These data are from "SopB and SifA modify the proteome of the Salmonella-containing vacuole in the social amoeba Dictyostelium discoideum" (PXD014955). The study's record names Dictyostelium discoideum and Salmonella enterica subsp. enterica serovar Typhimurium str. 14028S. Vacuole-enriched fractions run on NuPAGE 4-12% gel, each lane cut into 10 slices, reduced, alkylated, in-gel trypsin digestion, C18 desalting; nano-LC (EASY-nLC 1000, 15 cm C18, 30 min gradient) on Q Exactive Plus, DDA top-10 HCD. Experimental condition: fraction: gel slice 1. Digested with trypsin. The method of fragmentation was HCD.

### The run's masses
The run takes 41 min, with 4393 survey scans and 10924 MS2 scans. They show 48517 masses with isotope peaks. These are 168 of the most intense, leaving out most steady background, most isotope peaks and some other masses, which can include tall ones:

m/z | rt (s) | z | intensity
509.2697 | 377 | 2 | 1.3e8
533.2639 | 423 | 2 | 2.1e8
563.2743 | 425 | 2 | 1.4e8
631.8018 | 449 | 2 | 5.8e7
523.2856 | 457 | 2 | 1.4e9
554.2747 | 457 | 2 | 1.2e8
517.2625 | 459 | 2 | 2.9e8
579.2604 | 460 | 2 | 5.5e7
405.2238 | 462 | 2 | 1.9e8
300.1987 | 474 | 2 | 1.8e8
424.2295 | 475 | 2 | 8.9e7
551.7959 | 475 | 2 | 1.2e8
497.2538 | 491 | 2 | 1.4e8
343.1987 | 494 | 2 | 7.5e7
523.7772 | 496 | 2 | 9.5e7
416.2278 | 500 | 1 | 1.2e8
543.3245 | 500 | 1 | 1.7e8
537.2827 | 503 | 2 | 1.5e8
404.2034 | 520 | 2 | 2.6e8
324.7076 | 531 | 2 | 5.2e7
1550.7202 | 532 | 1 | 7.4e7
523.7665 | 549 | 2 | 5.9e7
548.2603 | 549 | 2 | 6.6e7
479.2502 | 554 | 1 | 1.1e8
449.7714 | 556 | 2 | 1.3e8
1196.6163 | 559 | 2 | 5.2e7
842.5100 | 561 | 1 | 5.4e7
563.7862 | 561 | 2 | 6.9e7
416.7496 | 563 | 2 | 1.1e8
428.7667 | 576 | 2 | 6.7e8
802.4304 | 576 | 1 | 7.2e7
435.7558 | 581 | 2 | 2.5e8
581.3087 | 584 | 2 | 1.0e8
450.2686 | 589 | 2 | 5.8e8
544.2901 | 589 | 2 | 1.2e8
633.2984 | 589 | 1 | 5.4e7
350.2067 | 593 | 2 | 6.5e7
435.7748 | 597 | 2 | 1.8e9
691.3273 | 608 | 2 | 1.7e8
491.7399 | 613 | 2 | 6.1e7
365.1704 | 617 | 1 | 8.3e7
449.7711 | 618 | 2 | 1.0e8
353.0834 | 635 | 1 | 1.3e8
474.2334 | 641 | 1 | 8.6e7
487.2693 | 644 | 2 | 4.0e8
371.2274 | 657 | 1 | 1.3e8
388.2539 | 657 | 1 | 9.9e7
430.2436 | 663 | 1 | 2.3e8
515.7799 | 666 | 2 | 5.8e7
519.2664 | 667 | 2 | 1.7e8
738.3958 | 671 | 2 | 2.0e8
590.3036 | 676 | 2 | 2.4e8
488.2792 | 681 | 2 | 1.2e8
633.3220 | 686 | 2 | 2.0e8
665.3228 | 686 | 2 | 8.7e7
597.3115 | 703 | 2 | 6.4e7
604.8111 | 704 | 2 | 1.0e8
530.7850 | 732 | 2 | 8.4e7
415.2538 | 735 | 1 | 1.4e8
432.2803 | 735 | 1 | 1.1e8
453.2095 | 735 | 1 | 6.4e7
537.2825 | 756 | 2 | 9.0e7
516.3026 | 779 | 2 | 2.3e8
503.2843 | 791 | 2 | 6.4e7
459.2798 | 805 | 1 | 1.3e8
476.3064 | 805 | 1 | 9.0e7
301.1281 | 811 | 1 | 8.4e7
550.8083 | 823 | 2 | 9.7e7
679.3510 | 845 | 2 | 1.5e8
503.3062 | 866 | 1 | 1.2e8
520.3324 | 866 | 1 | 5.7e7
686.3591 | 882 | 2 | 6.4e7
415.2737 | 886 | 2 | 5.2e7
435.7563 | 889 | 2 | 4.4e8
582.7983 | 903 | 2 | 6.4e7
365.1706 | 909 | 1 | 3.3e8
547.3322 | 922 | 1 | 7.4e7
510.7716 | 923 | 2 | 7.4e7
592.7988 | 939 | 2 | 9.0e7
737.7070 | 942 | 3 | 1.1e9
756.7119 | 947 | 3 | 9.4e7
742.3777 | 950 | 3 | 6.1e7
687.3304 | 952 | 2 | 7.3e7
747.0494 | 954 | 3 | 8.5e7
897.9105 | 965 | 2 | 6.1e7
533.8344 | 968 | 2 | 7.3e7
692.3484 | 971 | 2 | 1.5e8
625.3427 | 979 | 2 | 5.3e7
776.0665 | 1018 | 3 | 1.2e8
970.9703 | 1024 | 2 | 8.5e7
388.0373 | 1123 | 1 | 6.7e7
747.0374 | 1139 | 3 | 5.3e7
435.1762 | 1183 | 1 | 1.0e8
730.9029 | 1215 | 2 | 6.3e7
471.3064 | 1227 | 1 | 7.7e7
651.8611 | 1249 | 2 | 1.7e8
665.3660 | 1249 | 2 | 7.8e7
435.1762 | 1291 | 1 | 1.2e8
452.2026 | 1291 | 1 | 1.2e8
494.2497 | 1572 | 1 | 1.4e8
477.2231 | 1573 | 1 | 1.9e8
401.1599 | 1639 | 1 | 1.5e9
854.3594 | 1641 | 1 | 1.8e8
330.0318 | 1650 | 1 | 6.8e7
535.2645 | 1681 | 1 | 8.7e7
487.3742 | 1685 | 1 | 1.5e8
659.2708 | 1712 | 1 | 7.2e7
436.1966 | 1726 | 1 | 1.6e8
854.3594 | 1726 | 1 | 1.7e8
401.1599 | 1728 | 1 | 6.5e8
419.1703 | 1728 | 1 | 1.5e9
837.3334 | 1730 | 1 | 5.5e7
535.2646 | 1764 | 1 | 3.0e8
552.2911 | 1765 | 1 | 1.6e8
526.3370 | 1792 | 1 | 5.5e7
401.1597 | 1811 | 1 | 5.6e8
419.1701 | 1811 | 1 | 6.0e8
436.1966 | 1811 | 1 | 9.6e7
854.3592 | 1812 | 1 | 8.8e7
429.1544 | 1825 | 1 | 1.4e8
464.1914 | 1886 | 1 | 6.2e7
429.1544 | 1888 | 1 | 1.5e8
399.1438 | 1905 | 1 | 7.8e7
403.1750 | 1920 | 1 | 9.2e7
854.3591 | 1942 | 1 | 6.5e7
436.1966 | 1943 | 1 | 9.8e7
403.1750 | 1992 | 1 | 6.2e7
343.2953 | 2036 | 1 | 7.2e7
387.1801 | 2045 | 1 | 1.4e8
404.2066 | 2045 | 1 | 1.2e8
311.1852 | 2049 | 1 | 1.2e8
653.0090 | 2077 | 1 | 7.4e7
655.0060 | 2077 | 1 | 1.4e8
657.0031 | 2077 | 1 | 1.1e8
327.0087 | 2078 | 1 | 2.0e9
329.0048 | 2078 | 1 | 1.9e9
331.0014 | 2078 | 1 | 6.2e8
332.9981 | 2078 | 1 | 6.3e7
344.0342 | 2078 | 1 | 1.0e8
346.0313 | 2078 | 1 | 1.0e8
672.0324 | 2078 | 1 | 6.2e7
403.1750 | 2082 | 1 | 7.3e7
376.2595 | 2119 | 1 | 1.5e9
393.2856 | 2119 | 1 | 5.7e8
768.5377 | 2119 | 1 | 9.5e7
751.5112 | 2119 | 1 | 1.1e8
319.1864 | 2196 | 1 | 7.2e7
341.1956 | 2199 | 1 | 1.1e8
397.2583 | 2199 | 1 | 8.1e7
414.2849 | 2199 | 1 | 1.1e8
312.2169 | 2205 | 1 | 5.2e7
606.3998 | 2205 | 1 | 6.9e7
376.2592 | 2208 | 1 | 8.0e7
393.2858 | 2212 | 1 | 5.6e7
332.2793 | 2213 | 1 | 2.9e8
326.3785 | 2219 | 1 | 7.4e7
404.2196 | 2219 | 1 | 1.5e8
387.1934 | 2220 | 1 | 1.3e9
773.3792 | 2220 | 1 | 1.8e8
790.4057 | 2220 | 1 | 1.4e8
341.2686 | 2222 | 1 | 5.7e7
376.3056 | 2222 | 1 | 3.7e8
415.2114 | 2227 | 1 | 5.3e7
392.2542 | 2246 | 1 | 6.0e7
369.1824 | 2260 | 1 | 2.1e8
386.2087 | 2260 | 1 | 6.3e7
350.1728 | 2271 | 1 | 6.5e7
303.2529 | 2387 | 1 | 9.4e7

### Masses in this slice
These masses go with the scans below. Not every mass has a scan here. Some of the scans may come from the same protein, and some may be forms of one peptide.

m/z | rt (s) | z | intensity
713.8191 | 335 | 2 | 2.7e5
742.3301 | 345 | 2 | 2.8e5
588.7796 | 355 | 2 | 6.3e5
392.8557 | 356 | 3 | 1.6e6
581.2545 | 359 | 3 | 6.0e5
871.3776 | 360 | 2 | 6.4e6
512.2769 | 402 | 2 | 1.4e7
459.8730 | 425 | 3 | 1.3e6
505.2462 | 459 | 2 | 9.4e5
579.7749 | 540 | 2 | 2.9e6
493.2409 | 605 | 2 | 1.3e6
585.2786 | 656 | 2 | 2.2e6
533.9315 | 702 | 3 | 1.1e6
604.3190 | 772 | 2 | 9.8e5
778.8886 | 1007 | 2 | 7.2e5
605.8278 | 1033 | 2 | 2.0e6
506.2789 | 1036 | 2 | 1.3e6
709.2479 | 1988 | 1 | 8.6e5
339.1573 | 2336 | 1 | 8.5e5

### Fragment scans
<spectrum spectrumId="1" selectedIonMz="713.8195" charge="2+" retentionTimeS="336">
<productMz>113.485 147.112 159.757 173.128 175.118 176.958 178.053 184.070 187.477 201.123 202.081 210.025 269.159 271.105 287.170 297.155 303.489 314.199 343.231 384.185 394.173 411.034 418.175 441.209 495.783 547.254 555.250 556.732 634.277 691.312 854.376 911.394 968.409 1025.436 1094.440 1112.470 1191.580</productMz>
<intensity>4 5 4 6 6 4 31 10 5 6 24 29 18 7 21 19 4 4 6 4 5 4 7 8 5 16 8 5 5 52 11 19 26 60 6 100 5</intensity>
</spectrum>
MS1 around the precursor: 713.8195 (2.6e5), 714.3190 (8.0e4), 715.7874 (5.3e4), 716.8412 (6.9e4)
Sequence: GGSISGGGYGSGGGSGGR
ID confidence: almost certain
Source protein: Keratin, type II cytoskeletal 2 epidermal (KRT2, P35908, Homo sapiens) (or a close relative), a common contaminant
Marked peaks: 173.13 = internal SI-CO, 175.12 = y1, 184.07 = b3-H2O, 201.12 = internal SI, 202.08 = b3, 297.16 = b4-H2O, 384.19 = b5-H2O, 441.21 = b6-H2O, 547.25 = y7, 555.25 = b8-H2O, 556.73 = y14++, 691.31 = y9, 854.38 = y10, 911.39 = y11, 968.41 = y12, 1025.44 = y13, 1094.44 = y14-H2O, 1112.47 = y14

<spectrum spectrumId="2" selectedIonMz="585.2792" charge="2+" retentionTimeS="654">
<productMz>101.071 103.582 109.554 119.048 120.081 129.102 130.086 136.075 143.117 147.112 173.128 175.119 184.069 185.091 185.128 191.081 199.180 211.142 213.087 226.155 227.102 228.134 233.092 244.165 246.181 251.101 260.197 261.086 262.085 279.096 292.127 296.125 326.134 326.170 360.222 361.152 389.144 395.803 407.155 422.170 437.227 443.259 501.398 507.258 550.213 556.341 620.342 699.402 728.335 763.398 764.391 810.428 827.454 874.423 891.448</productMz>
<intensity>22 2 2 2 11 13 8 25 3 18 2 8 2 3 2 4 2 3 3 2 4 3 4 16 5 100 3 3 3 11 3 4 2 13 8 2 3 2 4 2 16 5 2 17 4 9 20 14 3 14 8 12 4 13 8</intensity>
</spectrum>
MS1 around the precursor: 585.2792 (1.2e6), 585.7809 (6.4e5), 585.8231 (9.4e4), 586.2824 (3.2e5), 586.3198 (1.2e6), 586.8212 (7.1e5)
Sequence: DYQE(+14.02)LM(+15.99)NVK
ID confidence: highly likely
Source protein: Keratin, type II cytoskeletal 2 epidermal (KRT2, P35908, Homo sapiens) (or a close relative), a common contaminant
Marked peaks: 101.07 = immonium Q, 129.10 = y1-H2O, 130.09 = y1-NH3, 136.08 = immonium Y, 147.11 = y1, 246.18 = y2, 251.10 = a2, 261.09 = b2-H2O, 262.09 = internal M(+15.99)N, 279.10 = b2, 292.13 = internal YQ, 360.22 = y3, 361.15 = internal M(+15.99)NV, 389.14 = b3-H2O, 407.16 = b3, 437.23 = y7-H2O++, 443.26 = y4-CH4SO, 507.26 = y4, 550.21 = b4, 556.34 = y5-CH4SO, 620.34 = y5, 699.40 = y6-CH4SO, 763.40 = y6, 827.45 = y7-CH4SO, 874.42 = y7-NH3, 891.45 = y7

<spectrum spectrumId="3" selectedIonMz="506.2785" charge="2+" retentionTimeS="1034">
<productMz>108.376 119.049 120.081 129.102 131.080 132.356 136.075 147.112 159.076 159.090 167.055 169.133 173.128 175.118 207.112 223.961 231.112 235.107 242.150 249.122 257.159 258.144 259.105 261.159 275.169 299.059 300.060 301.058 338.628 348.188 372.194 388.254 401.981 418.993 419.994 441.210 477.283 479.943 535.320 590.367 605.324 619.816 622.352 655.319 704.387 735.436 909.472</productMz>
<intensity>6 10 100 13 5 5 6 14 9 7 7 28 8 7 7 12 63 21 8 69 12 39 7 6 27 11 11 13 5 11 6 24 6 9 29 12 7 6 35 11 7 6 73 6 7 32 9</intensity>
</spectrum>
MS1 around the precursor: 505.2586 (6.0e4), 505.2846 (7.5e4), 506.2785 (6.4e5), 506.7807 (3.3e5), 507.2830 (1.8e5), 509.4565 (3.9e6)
Sequence: EFLSFLQK
ID confidence: almost certain
Source protein: Eukaryotic translation initiation factor 3 subunit B (eif3B, Q54QW1)
Marked peaks: 120.08 = immonium F, 129.10 = y1-H2O, 147.11 = y1, 207.11 = internal SF-CO, 235.11 = internal SF, 242.15 = internal LQ, 249.12 = a2, 257.16 = y2-H2O, 258.14 = y2-NH3, 259.11 = b2-H2O, 261.16 = internal FL, 275.17 = y2, 348.19 = internal FLS, 372.19 = b3-H2O, 388.25 = y3, 535.32 = y4, 605.32 = y5-NH3, 622.35 = y5, 735.44 = y6

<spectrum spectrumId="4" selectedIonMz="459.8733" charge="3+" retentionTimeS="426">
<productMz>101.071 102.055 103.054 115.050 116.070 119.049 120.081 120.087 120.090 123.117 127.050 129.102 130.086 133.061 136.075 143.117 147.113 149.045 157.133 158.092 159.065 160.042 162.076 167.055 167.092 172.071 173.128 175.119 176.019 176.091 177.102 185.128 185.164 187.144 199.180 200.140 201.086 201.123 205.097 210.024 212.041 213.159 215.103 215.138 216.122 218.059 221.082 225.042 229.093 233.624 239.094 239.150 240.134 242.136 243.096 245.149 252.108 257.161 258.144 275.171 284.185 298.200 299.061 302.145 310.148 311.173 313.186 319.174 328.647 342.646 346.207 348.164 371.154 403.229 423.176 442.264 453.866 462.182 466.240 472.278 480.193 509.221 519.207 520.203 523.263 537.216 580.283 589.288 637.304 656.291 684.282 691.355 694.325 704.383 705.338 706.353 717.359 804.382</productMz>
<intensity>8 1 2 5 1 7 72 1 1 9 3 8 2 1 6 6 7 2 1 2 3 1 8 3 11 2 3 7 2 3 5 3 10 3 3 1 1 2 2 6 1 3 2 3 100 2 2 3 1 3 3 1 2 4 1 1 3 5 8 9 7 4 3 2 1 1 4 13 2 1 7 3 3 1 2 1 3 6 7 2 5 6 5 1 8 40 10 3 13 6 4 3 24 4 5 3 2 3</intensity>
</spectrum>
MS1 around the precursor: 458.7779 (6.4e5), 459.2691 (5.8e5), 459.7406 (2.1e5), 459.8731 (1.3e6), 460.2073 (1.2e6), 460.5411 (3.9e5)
Sequence: (+57.02)-HGGGGGGFGGGGFGSR
ID confidence: about even
Other candidates: H(+57.02)GGGGGGFGGGGFGSR - less likely
The fragments leave the site open.
Source protein: Keratin, type II cytoskeletal 2 epidermal (KRT2, P35908, Homo sapiens) (or a close relative), a common contaminant, if the peptide is right
Marked peaks, assuming the first: 115.05 = internal GG, 120.08 = immonium F, 158.09 = y1-NH3, 167.09 = a1, 172.07 = internal GGG, 175.12 = y1, 177.10 = internal GF-CO, 205.10 = internal GF, 229.09 = internal GGGG, 233.62 = y4++, 252.11 = b2, 302.15 = y3-NH3, 310.15 = y7-H2O++, 319.17 = y3, 342.65 = b8++, 371.15 = b9++, 423.18 = b5, 453.87 = precursor-H2O+++, 462.18 = b6-H2O, 466.24 = y4, 480.19 = b6, 509.22 = a7, 519.21 = b7-H2O, 523.26 = y5, 537.22 = b7, 580.28 = y6, 637.30 = y7, 656.29 = a8, 684.28 = b8, 694.33 = y8

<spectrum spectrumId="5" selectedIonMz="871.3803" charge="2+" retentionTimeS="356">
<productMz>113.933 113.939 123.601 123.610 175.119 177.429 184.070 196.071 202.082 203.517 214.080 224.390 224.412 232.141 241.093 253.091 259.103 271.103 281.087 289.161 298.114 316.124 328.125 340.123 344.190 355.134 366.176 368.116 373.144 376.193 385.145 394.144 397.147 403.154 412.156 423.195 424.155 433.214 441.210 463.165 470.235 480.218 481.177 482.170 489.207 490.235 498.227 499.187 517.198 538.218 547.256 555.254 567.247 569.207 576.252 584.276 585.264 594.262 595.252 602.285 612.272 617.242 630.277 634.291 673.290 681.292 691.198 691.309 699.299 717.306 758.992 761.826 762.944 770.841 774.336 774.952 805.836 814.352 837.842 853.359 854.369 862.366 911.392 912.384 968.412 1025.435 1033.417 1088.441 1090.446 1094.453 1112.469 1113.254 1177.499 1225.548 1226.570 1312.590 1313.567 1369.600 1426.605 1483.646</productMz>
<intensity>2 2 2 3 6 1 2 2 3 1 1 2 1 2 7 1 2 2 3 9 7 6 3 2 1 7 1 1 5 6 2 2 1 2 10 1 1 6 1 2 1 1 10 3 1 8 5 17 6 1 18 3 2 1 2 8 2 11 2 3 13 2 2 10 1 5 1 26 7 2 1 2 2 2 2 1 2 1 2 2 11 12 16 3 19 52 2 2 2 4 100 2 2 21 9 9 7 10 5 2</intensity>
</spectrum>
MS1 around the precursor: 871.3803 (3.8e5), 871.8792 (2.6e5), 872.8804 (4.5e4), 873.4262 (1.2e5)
Compared with scan 1, the neutral mass is about 315.12 Da heavier. Recurring here: that scan's y1, y7, y9, y10, y11, y12, y13 and y14.
Sequence: GGSGGGGSISGGGYGSGGGSGGR
ID confidence: almost certain
Source protein: Keratin, type II cytoskeletal 2 epidermal (KRT2, P35908, Homo sapiens) (or a close relative), a common contaminant
Marked peaks: 175.12 = y1, 184.07 = b3-H2O, 202.08 = b3, 232.14 = y2, 241.09 = b4-H2O, 259.10 = b4, 289.16 = y3, 298.11 = b5-H2O, 316.12 = b5, 355.13 = b6-H2O, 373.14 = b6, 376.19 = y4, 412.16 = b7-H2O, 433.21 = y5, 489.21 = a8, 490.24 = y6, 499.19 = b8-H2O, 517.20 = b8, 547.26 = y7, 602.29 = a9, 612.27 = b9-H2O, 630.28 = b9, 634.29 = y8, 673.29 = y9-H2O, 691.31 = y9, 699.30 = b10-H2O, 717.31 = b10, 761.83 = y20-H2O++, 770.84 = y20++, 774.34 = b11, 805.84 = y21-NH3++, 814.35 = y21++, 854.37 = y10, 862.37 = precursor-H2O++, 911.39 = y11, 968.41 = y12, 1025.44 = y13, 1033.42 = b14-H2O, 1090.45 = b15-H2O, 1094.45 = y14-H2O, 1112.47 = y14, 1225.55 = y15, 1312.59 = y16, 1369.60 = y17, 1483.65 = y19

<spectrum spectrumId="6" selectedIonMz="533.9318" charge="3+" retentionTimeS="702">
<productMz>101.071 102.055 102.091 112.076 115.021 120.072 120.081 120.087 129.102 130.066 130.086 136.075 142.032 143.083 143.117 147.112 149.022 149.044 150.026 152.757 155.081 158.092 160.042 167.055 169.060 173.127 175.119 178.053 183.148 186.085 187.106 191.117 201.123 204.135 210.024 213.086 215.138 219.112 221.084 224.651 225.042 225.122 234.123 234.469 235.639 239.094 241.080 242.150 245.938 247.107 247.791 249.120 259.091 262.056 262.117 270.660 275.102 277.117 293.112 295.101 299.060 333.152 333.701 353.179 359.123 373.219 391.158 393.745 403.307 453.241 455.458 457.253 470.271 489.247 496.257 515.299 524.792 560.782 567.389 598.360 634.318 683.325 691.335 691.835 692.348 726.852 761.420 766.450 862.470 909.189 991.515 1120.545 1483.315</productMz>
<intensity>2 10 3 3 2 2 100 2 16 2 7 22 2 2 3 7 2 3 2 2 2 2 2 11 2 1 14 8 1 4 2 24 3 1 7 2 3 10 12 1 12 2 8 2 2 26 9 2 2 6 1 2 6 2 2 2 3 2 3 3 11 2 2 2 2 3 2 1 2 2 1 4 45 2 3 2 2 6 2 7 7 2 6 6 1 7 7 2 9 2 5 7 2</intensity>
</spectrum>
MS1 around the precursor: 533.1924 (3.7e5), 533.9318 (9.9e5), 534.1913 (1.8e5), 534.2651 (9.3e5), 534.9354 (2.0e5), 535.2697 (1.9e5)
Sequence: FANFEETYKPPTR
ID confidence: almost certain
Source protein: Eukaryotic translation initiation factor 3 subunit B (eif3B, Q54QW1)
Marked peaks: 102.06 = immonium E, 120.08 = immonium F, 136.08 = immonium Y, 158.09 = y1-NH3, 175.12 = y1, 186.09 = internal AN, 191.12 = a2, 219.11 = b2, 234.12 = internal NF-CO, 235.64 = y4++, 241.08 = internal EE-H2O, 249.12 = internal FE-CO, 259.09 = internal EE, 262.12 = internal NF, 277.12 = internal FE, 333.15 = b3, 373.22 = y3, 391.16 = internal NFE, 453.24 = y4-NH3, 470.27 = y4, 496.26 = y8++, 560.78 = y9++, 598.36 = y5, 634.32 = y10++, 691.34 = y11++, 691.84 = y11++ M+1, 726.85 = y12++, 761.42 = y6, 862.47 = y7, 991.52 = y8, 1120.55 = y9

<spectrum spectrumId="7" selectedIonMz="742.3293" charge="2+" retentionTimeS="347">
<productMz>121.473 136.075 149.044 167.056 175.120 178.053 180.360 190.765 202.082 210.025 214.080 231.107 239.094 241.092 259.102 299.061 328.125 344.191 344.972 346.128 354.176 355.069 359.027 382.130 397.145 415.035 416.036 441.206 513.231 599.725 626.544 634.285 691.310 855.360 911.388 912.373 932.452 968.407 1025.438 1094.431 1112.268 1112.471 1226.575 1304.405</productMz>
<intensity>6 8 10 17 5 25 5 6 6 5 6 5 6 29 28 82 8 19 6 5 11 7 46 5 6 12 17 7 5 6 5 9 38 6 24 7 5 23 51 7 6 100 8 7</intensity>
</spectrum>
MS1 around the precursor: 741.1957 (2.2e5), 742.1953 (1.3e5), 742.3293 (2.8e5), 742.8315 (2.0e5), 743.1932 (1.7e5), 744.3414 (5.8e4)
Relative to scan 1, this peptide measures about 57.02 Da heavier. Shared peaks include that scan's y1, y9, y11, y12, y13 and y14. Moved by the same mass: that scan's b3 to 259.10 (b4 here).
Sequence: GGGSISGGGYGSGGGSGGR
ID confidence: highly likely
Source protein: Keratin, type II cytoskeletal 2 epidermal (KRT2, P35908, Homo sapiens) (or a close relative), a common contaminant
Marked peaks: 136.08 = immonium Y, 175.12 = y1, 202.08 = internal GGS, 231.11 = a4, 241.09 = b4-H2O, 259.10 = b4, 354.18 = b5-H2O, 441.21 = b6-H2O, 513.23 = y13++, 634.29 = y8, 691.31 = y9, 911.39 = y11, 968.41 = y12, 1025.44 = y13, 1112.47 = y14

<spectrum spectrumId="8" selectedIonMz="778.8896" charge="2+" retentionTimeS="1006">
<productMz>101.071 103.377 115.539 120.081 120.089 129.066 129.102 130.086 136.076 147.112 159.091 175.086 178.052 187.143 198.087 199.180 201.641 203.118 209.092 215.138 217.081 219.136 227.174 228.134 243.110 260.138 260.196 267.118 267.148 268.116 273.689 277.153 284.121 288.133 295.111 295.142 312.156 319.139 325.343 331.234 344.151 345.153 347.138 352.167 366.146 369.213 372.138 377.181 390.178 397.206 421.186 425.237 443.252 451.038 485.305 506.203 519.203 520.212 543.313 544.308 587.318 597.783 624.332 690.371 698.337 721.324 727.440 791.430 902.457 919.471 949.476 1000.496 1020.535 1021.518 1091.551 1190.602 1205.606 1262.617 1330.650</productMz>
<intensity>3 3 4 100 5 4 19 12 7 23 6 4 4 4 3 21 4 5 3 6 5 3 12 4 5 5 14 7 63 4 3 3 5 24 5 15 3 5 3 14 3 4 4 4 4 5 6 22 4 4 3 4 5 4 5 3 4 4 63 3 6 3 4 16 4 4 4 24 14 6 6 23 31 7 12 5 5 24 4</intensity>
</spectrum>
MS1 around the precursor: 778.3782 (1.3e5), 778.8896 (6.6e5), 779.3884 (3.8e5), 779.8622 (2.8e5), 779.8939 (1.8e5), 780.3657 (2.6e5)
Sequence: FFGNATQTFPDALK
ID confidence: almost certain
Source protein: Uncharacterized protein (DDB_G0294611, B0G167)
Marked peaks: 101.07 = immonium Q, 120.08 = immonium F, 129.10 = y1-H2O, 130.09 = y1-NH3, 147.11 = y1, 243.11 = internal GNA, 260.20 = y2, 267.15 = a2, 284.12 = internal PDA, 295.14 = b2, 319.14 = internal FGN, 331.23 = y3, 352.17 = b3, 377.18 = internal QTF, 390.18 = internal FGNA, 397.21 = internal PDAL, 520.21 = b5-NH3, 543.31 = y5, 690.37 = y6, 791.43 = y7, 902.46 = y8-NH3, 919.47 = y8, 1020.54 = y9, 1205.61 = y11, 1262.62 = y12

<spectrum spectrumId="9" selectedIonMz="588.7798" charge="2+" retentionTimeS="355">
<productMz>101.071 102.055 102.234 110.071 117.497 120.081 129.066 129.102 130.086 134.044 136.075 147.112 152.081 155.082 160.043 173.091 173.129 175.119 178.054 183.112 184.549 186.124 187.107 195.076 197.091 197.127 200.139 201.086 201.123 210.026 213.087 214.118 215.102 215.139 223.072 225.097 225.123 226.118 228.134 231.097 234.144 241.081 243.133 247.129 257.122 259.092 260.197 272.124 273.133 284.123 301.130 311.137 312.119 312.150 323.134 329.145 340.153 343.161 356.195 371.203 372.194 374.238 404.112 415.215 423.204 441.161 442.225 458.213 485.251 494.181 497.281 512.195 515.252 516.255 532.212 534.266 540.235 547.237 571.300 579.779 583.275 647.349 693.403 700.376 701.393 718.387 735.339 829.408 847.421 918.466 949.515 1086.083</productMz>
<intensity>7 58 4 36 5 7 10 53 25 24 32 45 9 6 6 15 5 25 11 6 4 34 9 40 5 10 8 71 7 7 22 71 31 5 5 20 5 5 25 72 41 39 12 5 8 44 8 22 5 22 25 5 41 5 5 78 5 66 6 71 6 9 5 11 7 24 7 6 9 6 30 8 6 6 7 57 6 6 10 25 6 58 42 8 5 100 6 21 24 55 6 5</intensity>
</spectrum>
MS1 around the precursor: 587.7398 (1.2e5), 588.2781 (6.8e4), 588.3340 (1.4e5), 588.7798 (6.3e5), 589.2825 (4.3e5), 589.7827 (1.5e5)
Sequence: EEAEALYHSK
ID confidence: almost certain
Source protein: Keratin, type II cytoskeletal 2 epidermal (KRT2, P35908, Homo sapiens) (or a close relative), a common contaminant
Marked peaks: 102.06 = a1, 110.07 = immonium H, 129.10 = y1-H2O, 130.09 = y1-NH3, 136.08 = immonium Y, 147.11 = y1, 173.09 = internal EA-CO, 201.09 = internal EA, 225.10 = internal HS, 231.10 = a2, 234.14 = y2, 241.08 = b2-H2O, 259.09 = b2, 272.12 = internal AEA, 273.13 = internal YH-CO, 301.13 = internal YH, 312.12 = b3-H2O, 371.20 = y3, 415.22 = y7-H2O++, 441.16 = b4-H2O, 485.25 = internal ALYH, 512.20 = b5-H2O, 515.25 = y9-H2O++, 516.26 = y4-H2O, 534.27 = y4, 579.78 = precursor-H2O++, 647.35 = y5, 700.38 = y6-H2O, 718.39 = y6, 847.42 = y7, 918.47 = y8
Another precursor seems to contribute: VQQQPVPPQR [z=2] - 175.12 = y1, 228.13 = b2, 356.20 = b3, 497.28 = y4, 693.40 = y6, 949.52 = y8

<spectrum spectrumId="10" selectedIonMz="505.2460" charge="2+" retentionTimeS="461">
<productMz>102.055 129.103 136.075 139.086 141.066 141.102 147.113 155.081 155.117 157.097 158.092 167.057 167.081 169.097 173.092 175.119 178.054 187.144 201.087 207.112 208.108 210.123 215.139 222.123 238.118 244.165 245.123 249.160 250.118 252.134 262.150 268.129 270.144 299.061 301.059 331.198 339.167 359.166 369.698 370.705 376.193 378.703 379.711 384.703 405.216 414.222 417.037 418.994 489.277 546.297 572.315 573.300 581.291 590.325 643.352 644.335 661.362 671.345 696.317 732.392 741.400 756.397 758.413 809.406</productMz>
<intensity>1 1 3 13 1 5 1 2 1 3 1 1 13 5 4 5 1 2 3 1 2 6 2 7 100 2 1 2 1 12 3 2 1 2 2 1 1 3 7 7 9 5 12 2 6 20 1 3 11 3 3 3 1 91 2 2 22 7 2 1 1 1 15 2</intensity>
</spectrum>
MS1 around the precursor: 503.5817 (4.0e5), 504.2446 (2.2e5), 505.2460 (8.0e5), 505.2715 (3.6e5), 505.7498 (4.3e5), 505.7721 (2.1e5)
Sequence: AEIDSYSPK
ID confidence: highly likely
Source protein: Uncharacterized protein (DDB_G0294611, B0G167)
Marked peaks: 102.06 = immonium E, 129.10 = y1-H2O, 136.08 = immonium Y, 147.11 = y1, 173.09 = a2, 201.09 = b2, 244.17 = y2, 331.20 = y3, 581.29 = y5, 696.32 = y6, 809.41 = y7

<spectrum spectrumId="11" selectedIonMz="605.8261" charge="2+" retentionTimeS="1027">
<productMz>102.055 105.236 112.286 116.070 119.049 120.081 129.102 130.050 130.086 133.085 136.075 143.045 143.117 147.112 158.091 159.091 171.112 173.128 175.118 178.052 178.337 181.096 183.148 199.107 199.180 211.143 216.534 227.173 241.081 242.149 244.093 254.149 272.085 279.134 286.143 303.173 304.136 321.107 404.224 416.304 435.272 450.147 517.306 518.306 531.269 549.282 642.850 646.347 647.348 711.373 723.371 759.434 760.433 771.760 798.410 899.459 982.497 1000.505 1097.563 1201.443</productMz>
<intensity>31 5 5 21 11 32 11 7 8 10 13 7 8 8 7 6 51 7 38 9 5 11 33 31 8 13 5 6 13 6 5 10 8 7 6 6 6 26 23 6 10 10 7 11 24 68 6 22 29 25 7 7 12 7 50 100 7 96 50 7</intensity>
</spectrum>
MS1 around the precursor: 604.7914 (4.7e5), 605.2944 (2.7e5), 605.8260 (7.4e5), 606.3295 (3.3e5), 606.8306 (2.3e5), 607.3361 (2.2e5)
Sequence: IPTTSFELFR
ID confidence: almost certain
Source protein: Eukaryotic translation initiation factor 3 subunit B (eif3B, Q54QW1)
Marked peaks: 102.06 = immonium E, 120.08 = immonium F, 158.09 = y1-NH3, 171.11 = internal PT-CO, 175.12 = y1, 181.10 = internal PT-H2O, 183.15 = a2, 199.11 = internal PT, 211.14 = b2, 435.27 = y3, 549.28 = y9++, 711.37 = y5, 798.41 = y6, 899.46 = y7, 982.50 = y8-H2O, 1000.51 = y8, 1097.56 = y9

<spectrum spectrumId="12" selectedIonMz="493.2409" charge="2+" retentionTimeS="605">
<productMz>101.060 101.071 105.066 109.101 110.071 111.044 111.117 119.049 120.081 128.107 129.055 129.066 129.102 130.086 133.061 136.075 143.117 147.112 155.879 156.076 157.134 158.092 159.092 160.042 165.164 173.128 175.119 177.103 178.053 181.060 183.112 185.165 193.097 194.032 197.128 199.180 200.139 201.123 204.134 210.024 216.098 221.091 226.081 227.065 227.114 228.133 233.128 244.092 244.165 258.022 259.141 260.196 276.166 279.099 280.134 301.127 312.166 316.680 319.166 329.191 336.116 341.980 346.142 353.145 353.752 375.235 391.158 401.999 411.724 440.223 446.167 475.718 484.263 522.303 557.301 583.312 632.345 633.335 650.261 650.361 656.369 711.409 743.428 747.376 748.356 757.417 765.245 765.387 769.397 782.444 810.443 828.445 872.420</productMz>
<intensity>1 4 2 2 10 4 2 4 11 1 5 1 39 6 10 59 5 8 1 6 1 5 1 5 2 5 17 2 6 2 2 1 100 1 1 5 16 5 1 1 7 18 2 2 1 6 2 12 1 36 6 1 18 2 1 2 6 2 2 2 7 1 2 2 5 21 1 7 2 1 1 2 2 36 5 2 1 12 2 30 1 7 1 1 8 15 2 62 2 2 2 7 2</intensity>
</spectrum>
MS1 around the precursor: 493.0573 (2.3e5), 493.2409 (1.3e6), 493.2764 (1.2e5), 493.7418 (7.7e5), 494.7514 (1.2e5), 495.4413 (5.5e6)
Sequence: GYDQFVTR
ID confidence: almost certain
Source protein: Eukaryotic translation initiation factor 3 subunit B (eif3B, Q54QW1)
Marked peaks: 101.07 = immonium Q, 120.08 = immonium F, 136.08 = immonium Y, 158.09 = y1-NH3, 173.13 = internal VT-CO, 175.12 = y1, 183.11 = internal VT-H2O, 193.10 = a2, 201.12 = internal VT, 216.10 = internal DQ-CO, 221.09 = b2, 244.09 = internal DQ, 259.14 = y2-NH3, 276.17 = y2, 279.10 = internal YD, 316.68 = y5-H2O++, 336.12 = b3, 375.24 = y3, 391.16 = internal DQF, 446.17 = b4-H2O, 522.30 = y4, 632.35 = y5-H2O, 633.34 = y5-NH3, 650.36 = y5, 747.38 = y6-H2O, 748.36 = y6-NH3, 765.39 = y6

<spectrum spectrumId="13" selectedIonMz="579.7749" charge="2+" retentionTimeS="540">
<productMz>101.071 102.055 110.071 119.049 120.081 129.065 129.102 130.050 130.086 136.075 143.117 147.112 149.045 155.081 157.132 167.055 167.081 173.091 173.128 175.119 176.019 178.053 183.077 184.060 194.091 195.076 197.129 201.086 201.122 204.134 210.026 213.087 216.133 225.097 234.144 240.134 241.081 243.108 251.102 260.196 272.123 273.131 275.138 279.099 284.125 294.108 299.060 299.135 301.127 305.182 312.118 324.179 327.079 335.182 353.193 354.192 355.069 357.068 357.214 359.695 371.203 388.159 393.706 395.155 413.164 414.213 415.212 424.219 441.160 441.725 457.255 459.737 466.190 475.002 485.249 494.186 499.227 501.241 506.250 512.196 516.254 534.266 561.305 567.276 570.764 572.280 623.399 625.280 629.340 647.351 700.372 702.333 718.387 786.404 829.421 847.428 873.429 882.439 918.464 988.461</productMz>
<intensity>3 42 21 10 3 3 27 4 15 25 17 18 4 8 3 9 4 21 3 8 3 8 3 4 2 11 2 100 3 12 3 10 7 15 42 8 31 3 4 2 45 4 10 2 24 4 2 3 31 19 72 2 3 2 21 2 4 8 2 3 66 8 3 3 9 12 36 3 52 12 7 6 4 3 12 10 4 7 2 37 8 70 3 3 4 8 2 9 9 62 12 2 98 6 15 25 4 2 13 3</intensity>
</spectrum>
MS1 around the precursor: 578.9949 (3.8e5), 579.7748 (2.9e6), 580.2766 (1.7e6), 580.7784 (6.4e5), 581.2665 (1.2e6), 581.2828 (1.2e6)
Compared with scan 9, the neutral mass is about 18.01 Da lighter. Shared peaks include that scan's y1, y2, y3, y4, y5, y6, y7 and y8. Shifted by that mass: scan 9's b2 to 241.08.
Sequence: EE(-18.01)AEALYHSK
ID confidence: about even
Other candidates: E(-18.01)EAEALYHSK - less likely
The fragments leave the site open.
Source protein: Keratin, type II cytoskeletal 2 epidermal (KRT2, P35908, Homo sapiens) (or a close relative), a common contaminant
Marked peaks, assuming the first: 102.06 = a1, 110.07 = immonium H, 129.10 = y1-H2O, 130.09 = y1-NH3, 136.08 = immonium Y, 147.11 = y1, 155.08 = internal E(-18.01)A-CO, 173.09 = internal AE-CO, 183.08 = internal E(-18.01)A, 201.09 = internal AE, 213.09 = a2, 216.13 = y2-H2O, 225.10 = internal HS, 234.14 = y2, 241.08 = b2, 272.12 = internal AEA, 284.13 = a3, 294.11 = b3-H2O, 301.13 = internal YH, 312.12 = b3, 324.18 = y5++, 353.19 = y3-H2O, 359.70 = y6++, 371.20 = y3, 388.16 = internal YHS, 413.16 = a4, 414.21 = internal LYH, 415.21 = y7-H2O++, 424.22 = y7++, 441.16 = b4, 459.74 = y8++, 485.25 = internal ALYH, 494.19 = b5-H2O, 501.24 = internal LYHS, 506.25 = y9-H2O++, 512.20 = b5, 516.25 = y4-H2O, 534.27 = y4, 570.76 = precursor-H2O++, 625.28 = b6, 629.34 = y5-H2O, 647.35 = y5, 700.37 = y6-H2O, 718.39 = y6, 829.42 = y7-H2O, 847.43 = y7, 918.46 = y8

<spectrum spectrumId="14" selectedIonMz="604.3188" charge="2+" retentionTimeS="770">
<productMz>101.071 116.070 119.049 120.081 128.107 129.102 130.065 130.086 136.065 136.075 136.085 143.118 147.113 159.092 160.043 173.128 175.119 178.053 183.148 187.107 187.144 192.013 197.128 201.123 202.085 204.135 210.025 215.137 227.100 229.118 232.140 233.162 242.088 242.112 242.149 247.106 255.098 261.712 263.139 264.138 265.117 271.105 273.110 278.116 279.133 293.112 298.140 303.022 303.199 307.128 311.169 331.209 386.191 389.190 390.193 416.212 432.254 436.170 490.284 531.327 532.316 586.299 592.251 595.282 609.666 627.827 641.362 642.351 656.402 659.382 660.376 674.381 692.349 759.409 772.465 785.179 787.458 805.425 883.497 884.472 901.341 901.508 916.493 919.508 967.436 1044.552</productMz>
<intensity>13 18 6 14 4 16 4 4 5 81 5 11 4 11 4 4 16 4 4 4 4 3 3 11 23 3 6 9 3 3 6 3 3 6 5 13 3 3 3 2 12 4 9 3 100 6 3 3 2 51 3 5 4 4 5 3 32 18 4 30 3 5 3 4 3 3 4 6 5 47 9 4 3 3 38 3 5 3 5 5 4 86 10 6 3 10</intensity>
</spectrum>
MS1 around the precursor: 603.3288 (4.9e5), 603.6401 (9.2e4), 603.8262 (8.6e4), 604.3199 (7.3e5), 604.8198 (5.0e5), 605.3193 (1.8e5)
Sequence: YE(+14.02)ELQVTVGR
ID confidence: highly likely
Source protein: Keratin, type II cytoskeletal 2 epidermal (KRT2, P35908, Homo sapiens) (or a close relative), a common contaminant
Marked peaks: 101.07 = immonium Q, 136.08 = immonium Y, 173.13 = internal VT-CO, 175.12 = y1, 201.12 = internal VT, 232.14 = y2, 242.15 = internal LQ, 255.10 = internal E(+14.02)E-H2O, 273.11 = internal E(+14.02)E, 279.13 = a2, 307.13 = b2, 331.21 = y3, 386.19 = internal E(+14.02)EL, 432.25 = y4, 436.17 = b3, 531.33 = y5, 642.35 = y6-NH3, 659.38 = y6, 772.47 = y7, 883.50 = y8-H2O, 901.51 = y8

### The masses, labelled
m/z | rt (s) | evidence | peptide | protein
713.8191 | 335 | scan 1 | GGSISGGGYGSGGGSGGR | KRT2 of Homo sapiens (or a close relative), a contaminant
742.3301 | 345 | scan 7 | GGGSISGGGYGSGGGSGGR | KRT2 of Homo sapiens (or a close relative), a contaminant
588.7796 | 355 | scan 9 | EEAEALYHSK | KRT2 of Homo sapiens (or a close relative), a contaminant
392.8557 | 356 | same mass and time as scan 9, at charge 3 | EEAEALYHSK | KRT2 of Homo sapiens (or a close relative), a contaminant
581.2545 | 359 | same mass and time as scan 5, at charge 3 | GGSGGGGSISGGGYGSGGGSGGR | KRT2 of Homo sapiens (or a close relative), a contaminant
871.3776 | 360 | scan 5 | GGSGGGGSISGGGYGSGGGSGGR | KRT2 of Homo sapiens (or a close relative), a contaminant
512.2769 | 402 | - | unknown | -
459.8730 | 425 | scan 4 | (+57.02)-HGGGGGGFGGGGFGSR (only a guess) | KRT2 of Homo sapiens (or a close relative), a contaminant, if the peptide is right
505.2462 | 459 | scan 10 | AEIDSYSPK | Uncharacterized protein (B0G167)
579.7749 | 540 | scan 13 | EE(-18.01)AEALYHSK (site uncertain) | KRT2 of Homo sapiens (or a close relative), a contaminant
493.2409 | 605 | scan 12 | GYDQFVTR | eif3B
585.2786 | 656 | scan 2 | DYQE(+14.02)LM(+15.99)NVK | KRT2 of Homo sapiens (or a close relative), a contaminant
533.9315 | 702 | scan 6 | FANFEETYKPPTR | eif3B
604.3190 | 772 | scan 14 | YE(+14.02)ELQVTVGR | KRT2 of Homo sapiens (or a close relative), a contaminant
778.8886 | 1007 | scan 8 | FFGNATQTFPDALK | Uncharacterized protein (B0G167)
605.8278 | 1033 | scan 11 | IPTTSFELFR | eif3B
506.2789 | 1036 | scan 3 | EFLSFLQK | eif3B
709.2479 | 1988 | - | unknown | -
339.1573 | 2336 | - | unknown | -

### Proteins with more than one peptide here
- Scans 1, 2, 5, 7, 9, 13 and 14: 6 peptides of Keratin, type II cytoskeletal 2 epidermal (KRT2, P35908, Homo sapiens), a common contaminant. These scans cover residues 365-384, 462-470 and 550-572 of its 639 residues. Scan 4 may belong here too.
- Scans 3, 6, 11 and 12: 4 peptides of Eukaryotic translation initiation factor 3 subunit B (eif3B, Q54QW1). These scans cover residues 120-132, 153-160, 399-408 and 615-622 of its 670 residues.
- Scans 8 and 10: 2 peptides of Uncharacterized protein (DDB_G0294611, B0G167). These scans cover residues 296-304 and 337-350 of its 611 residues.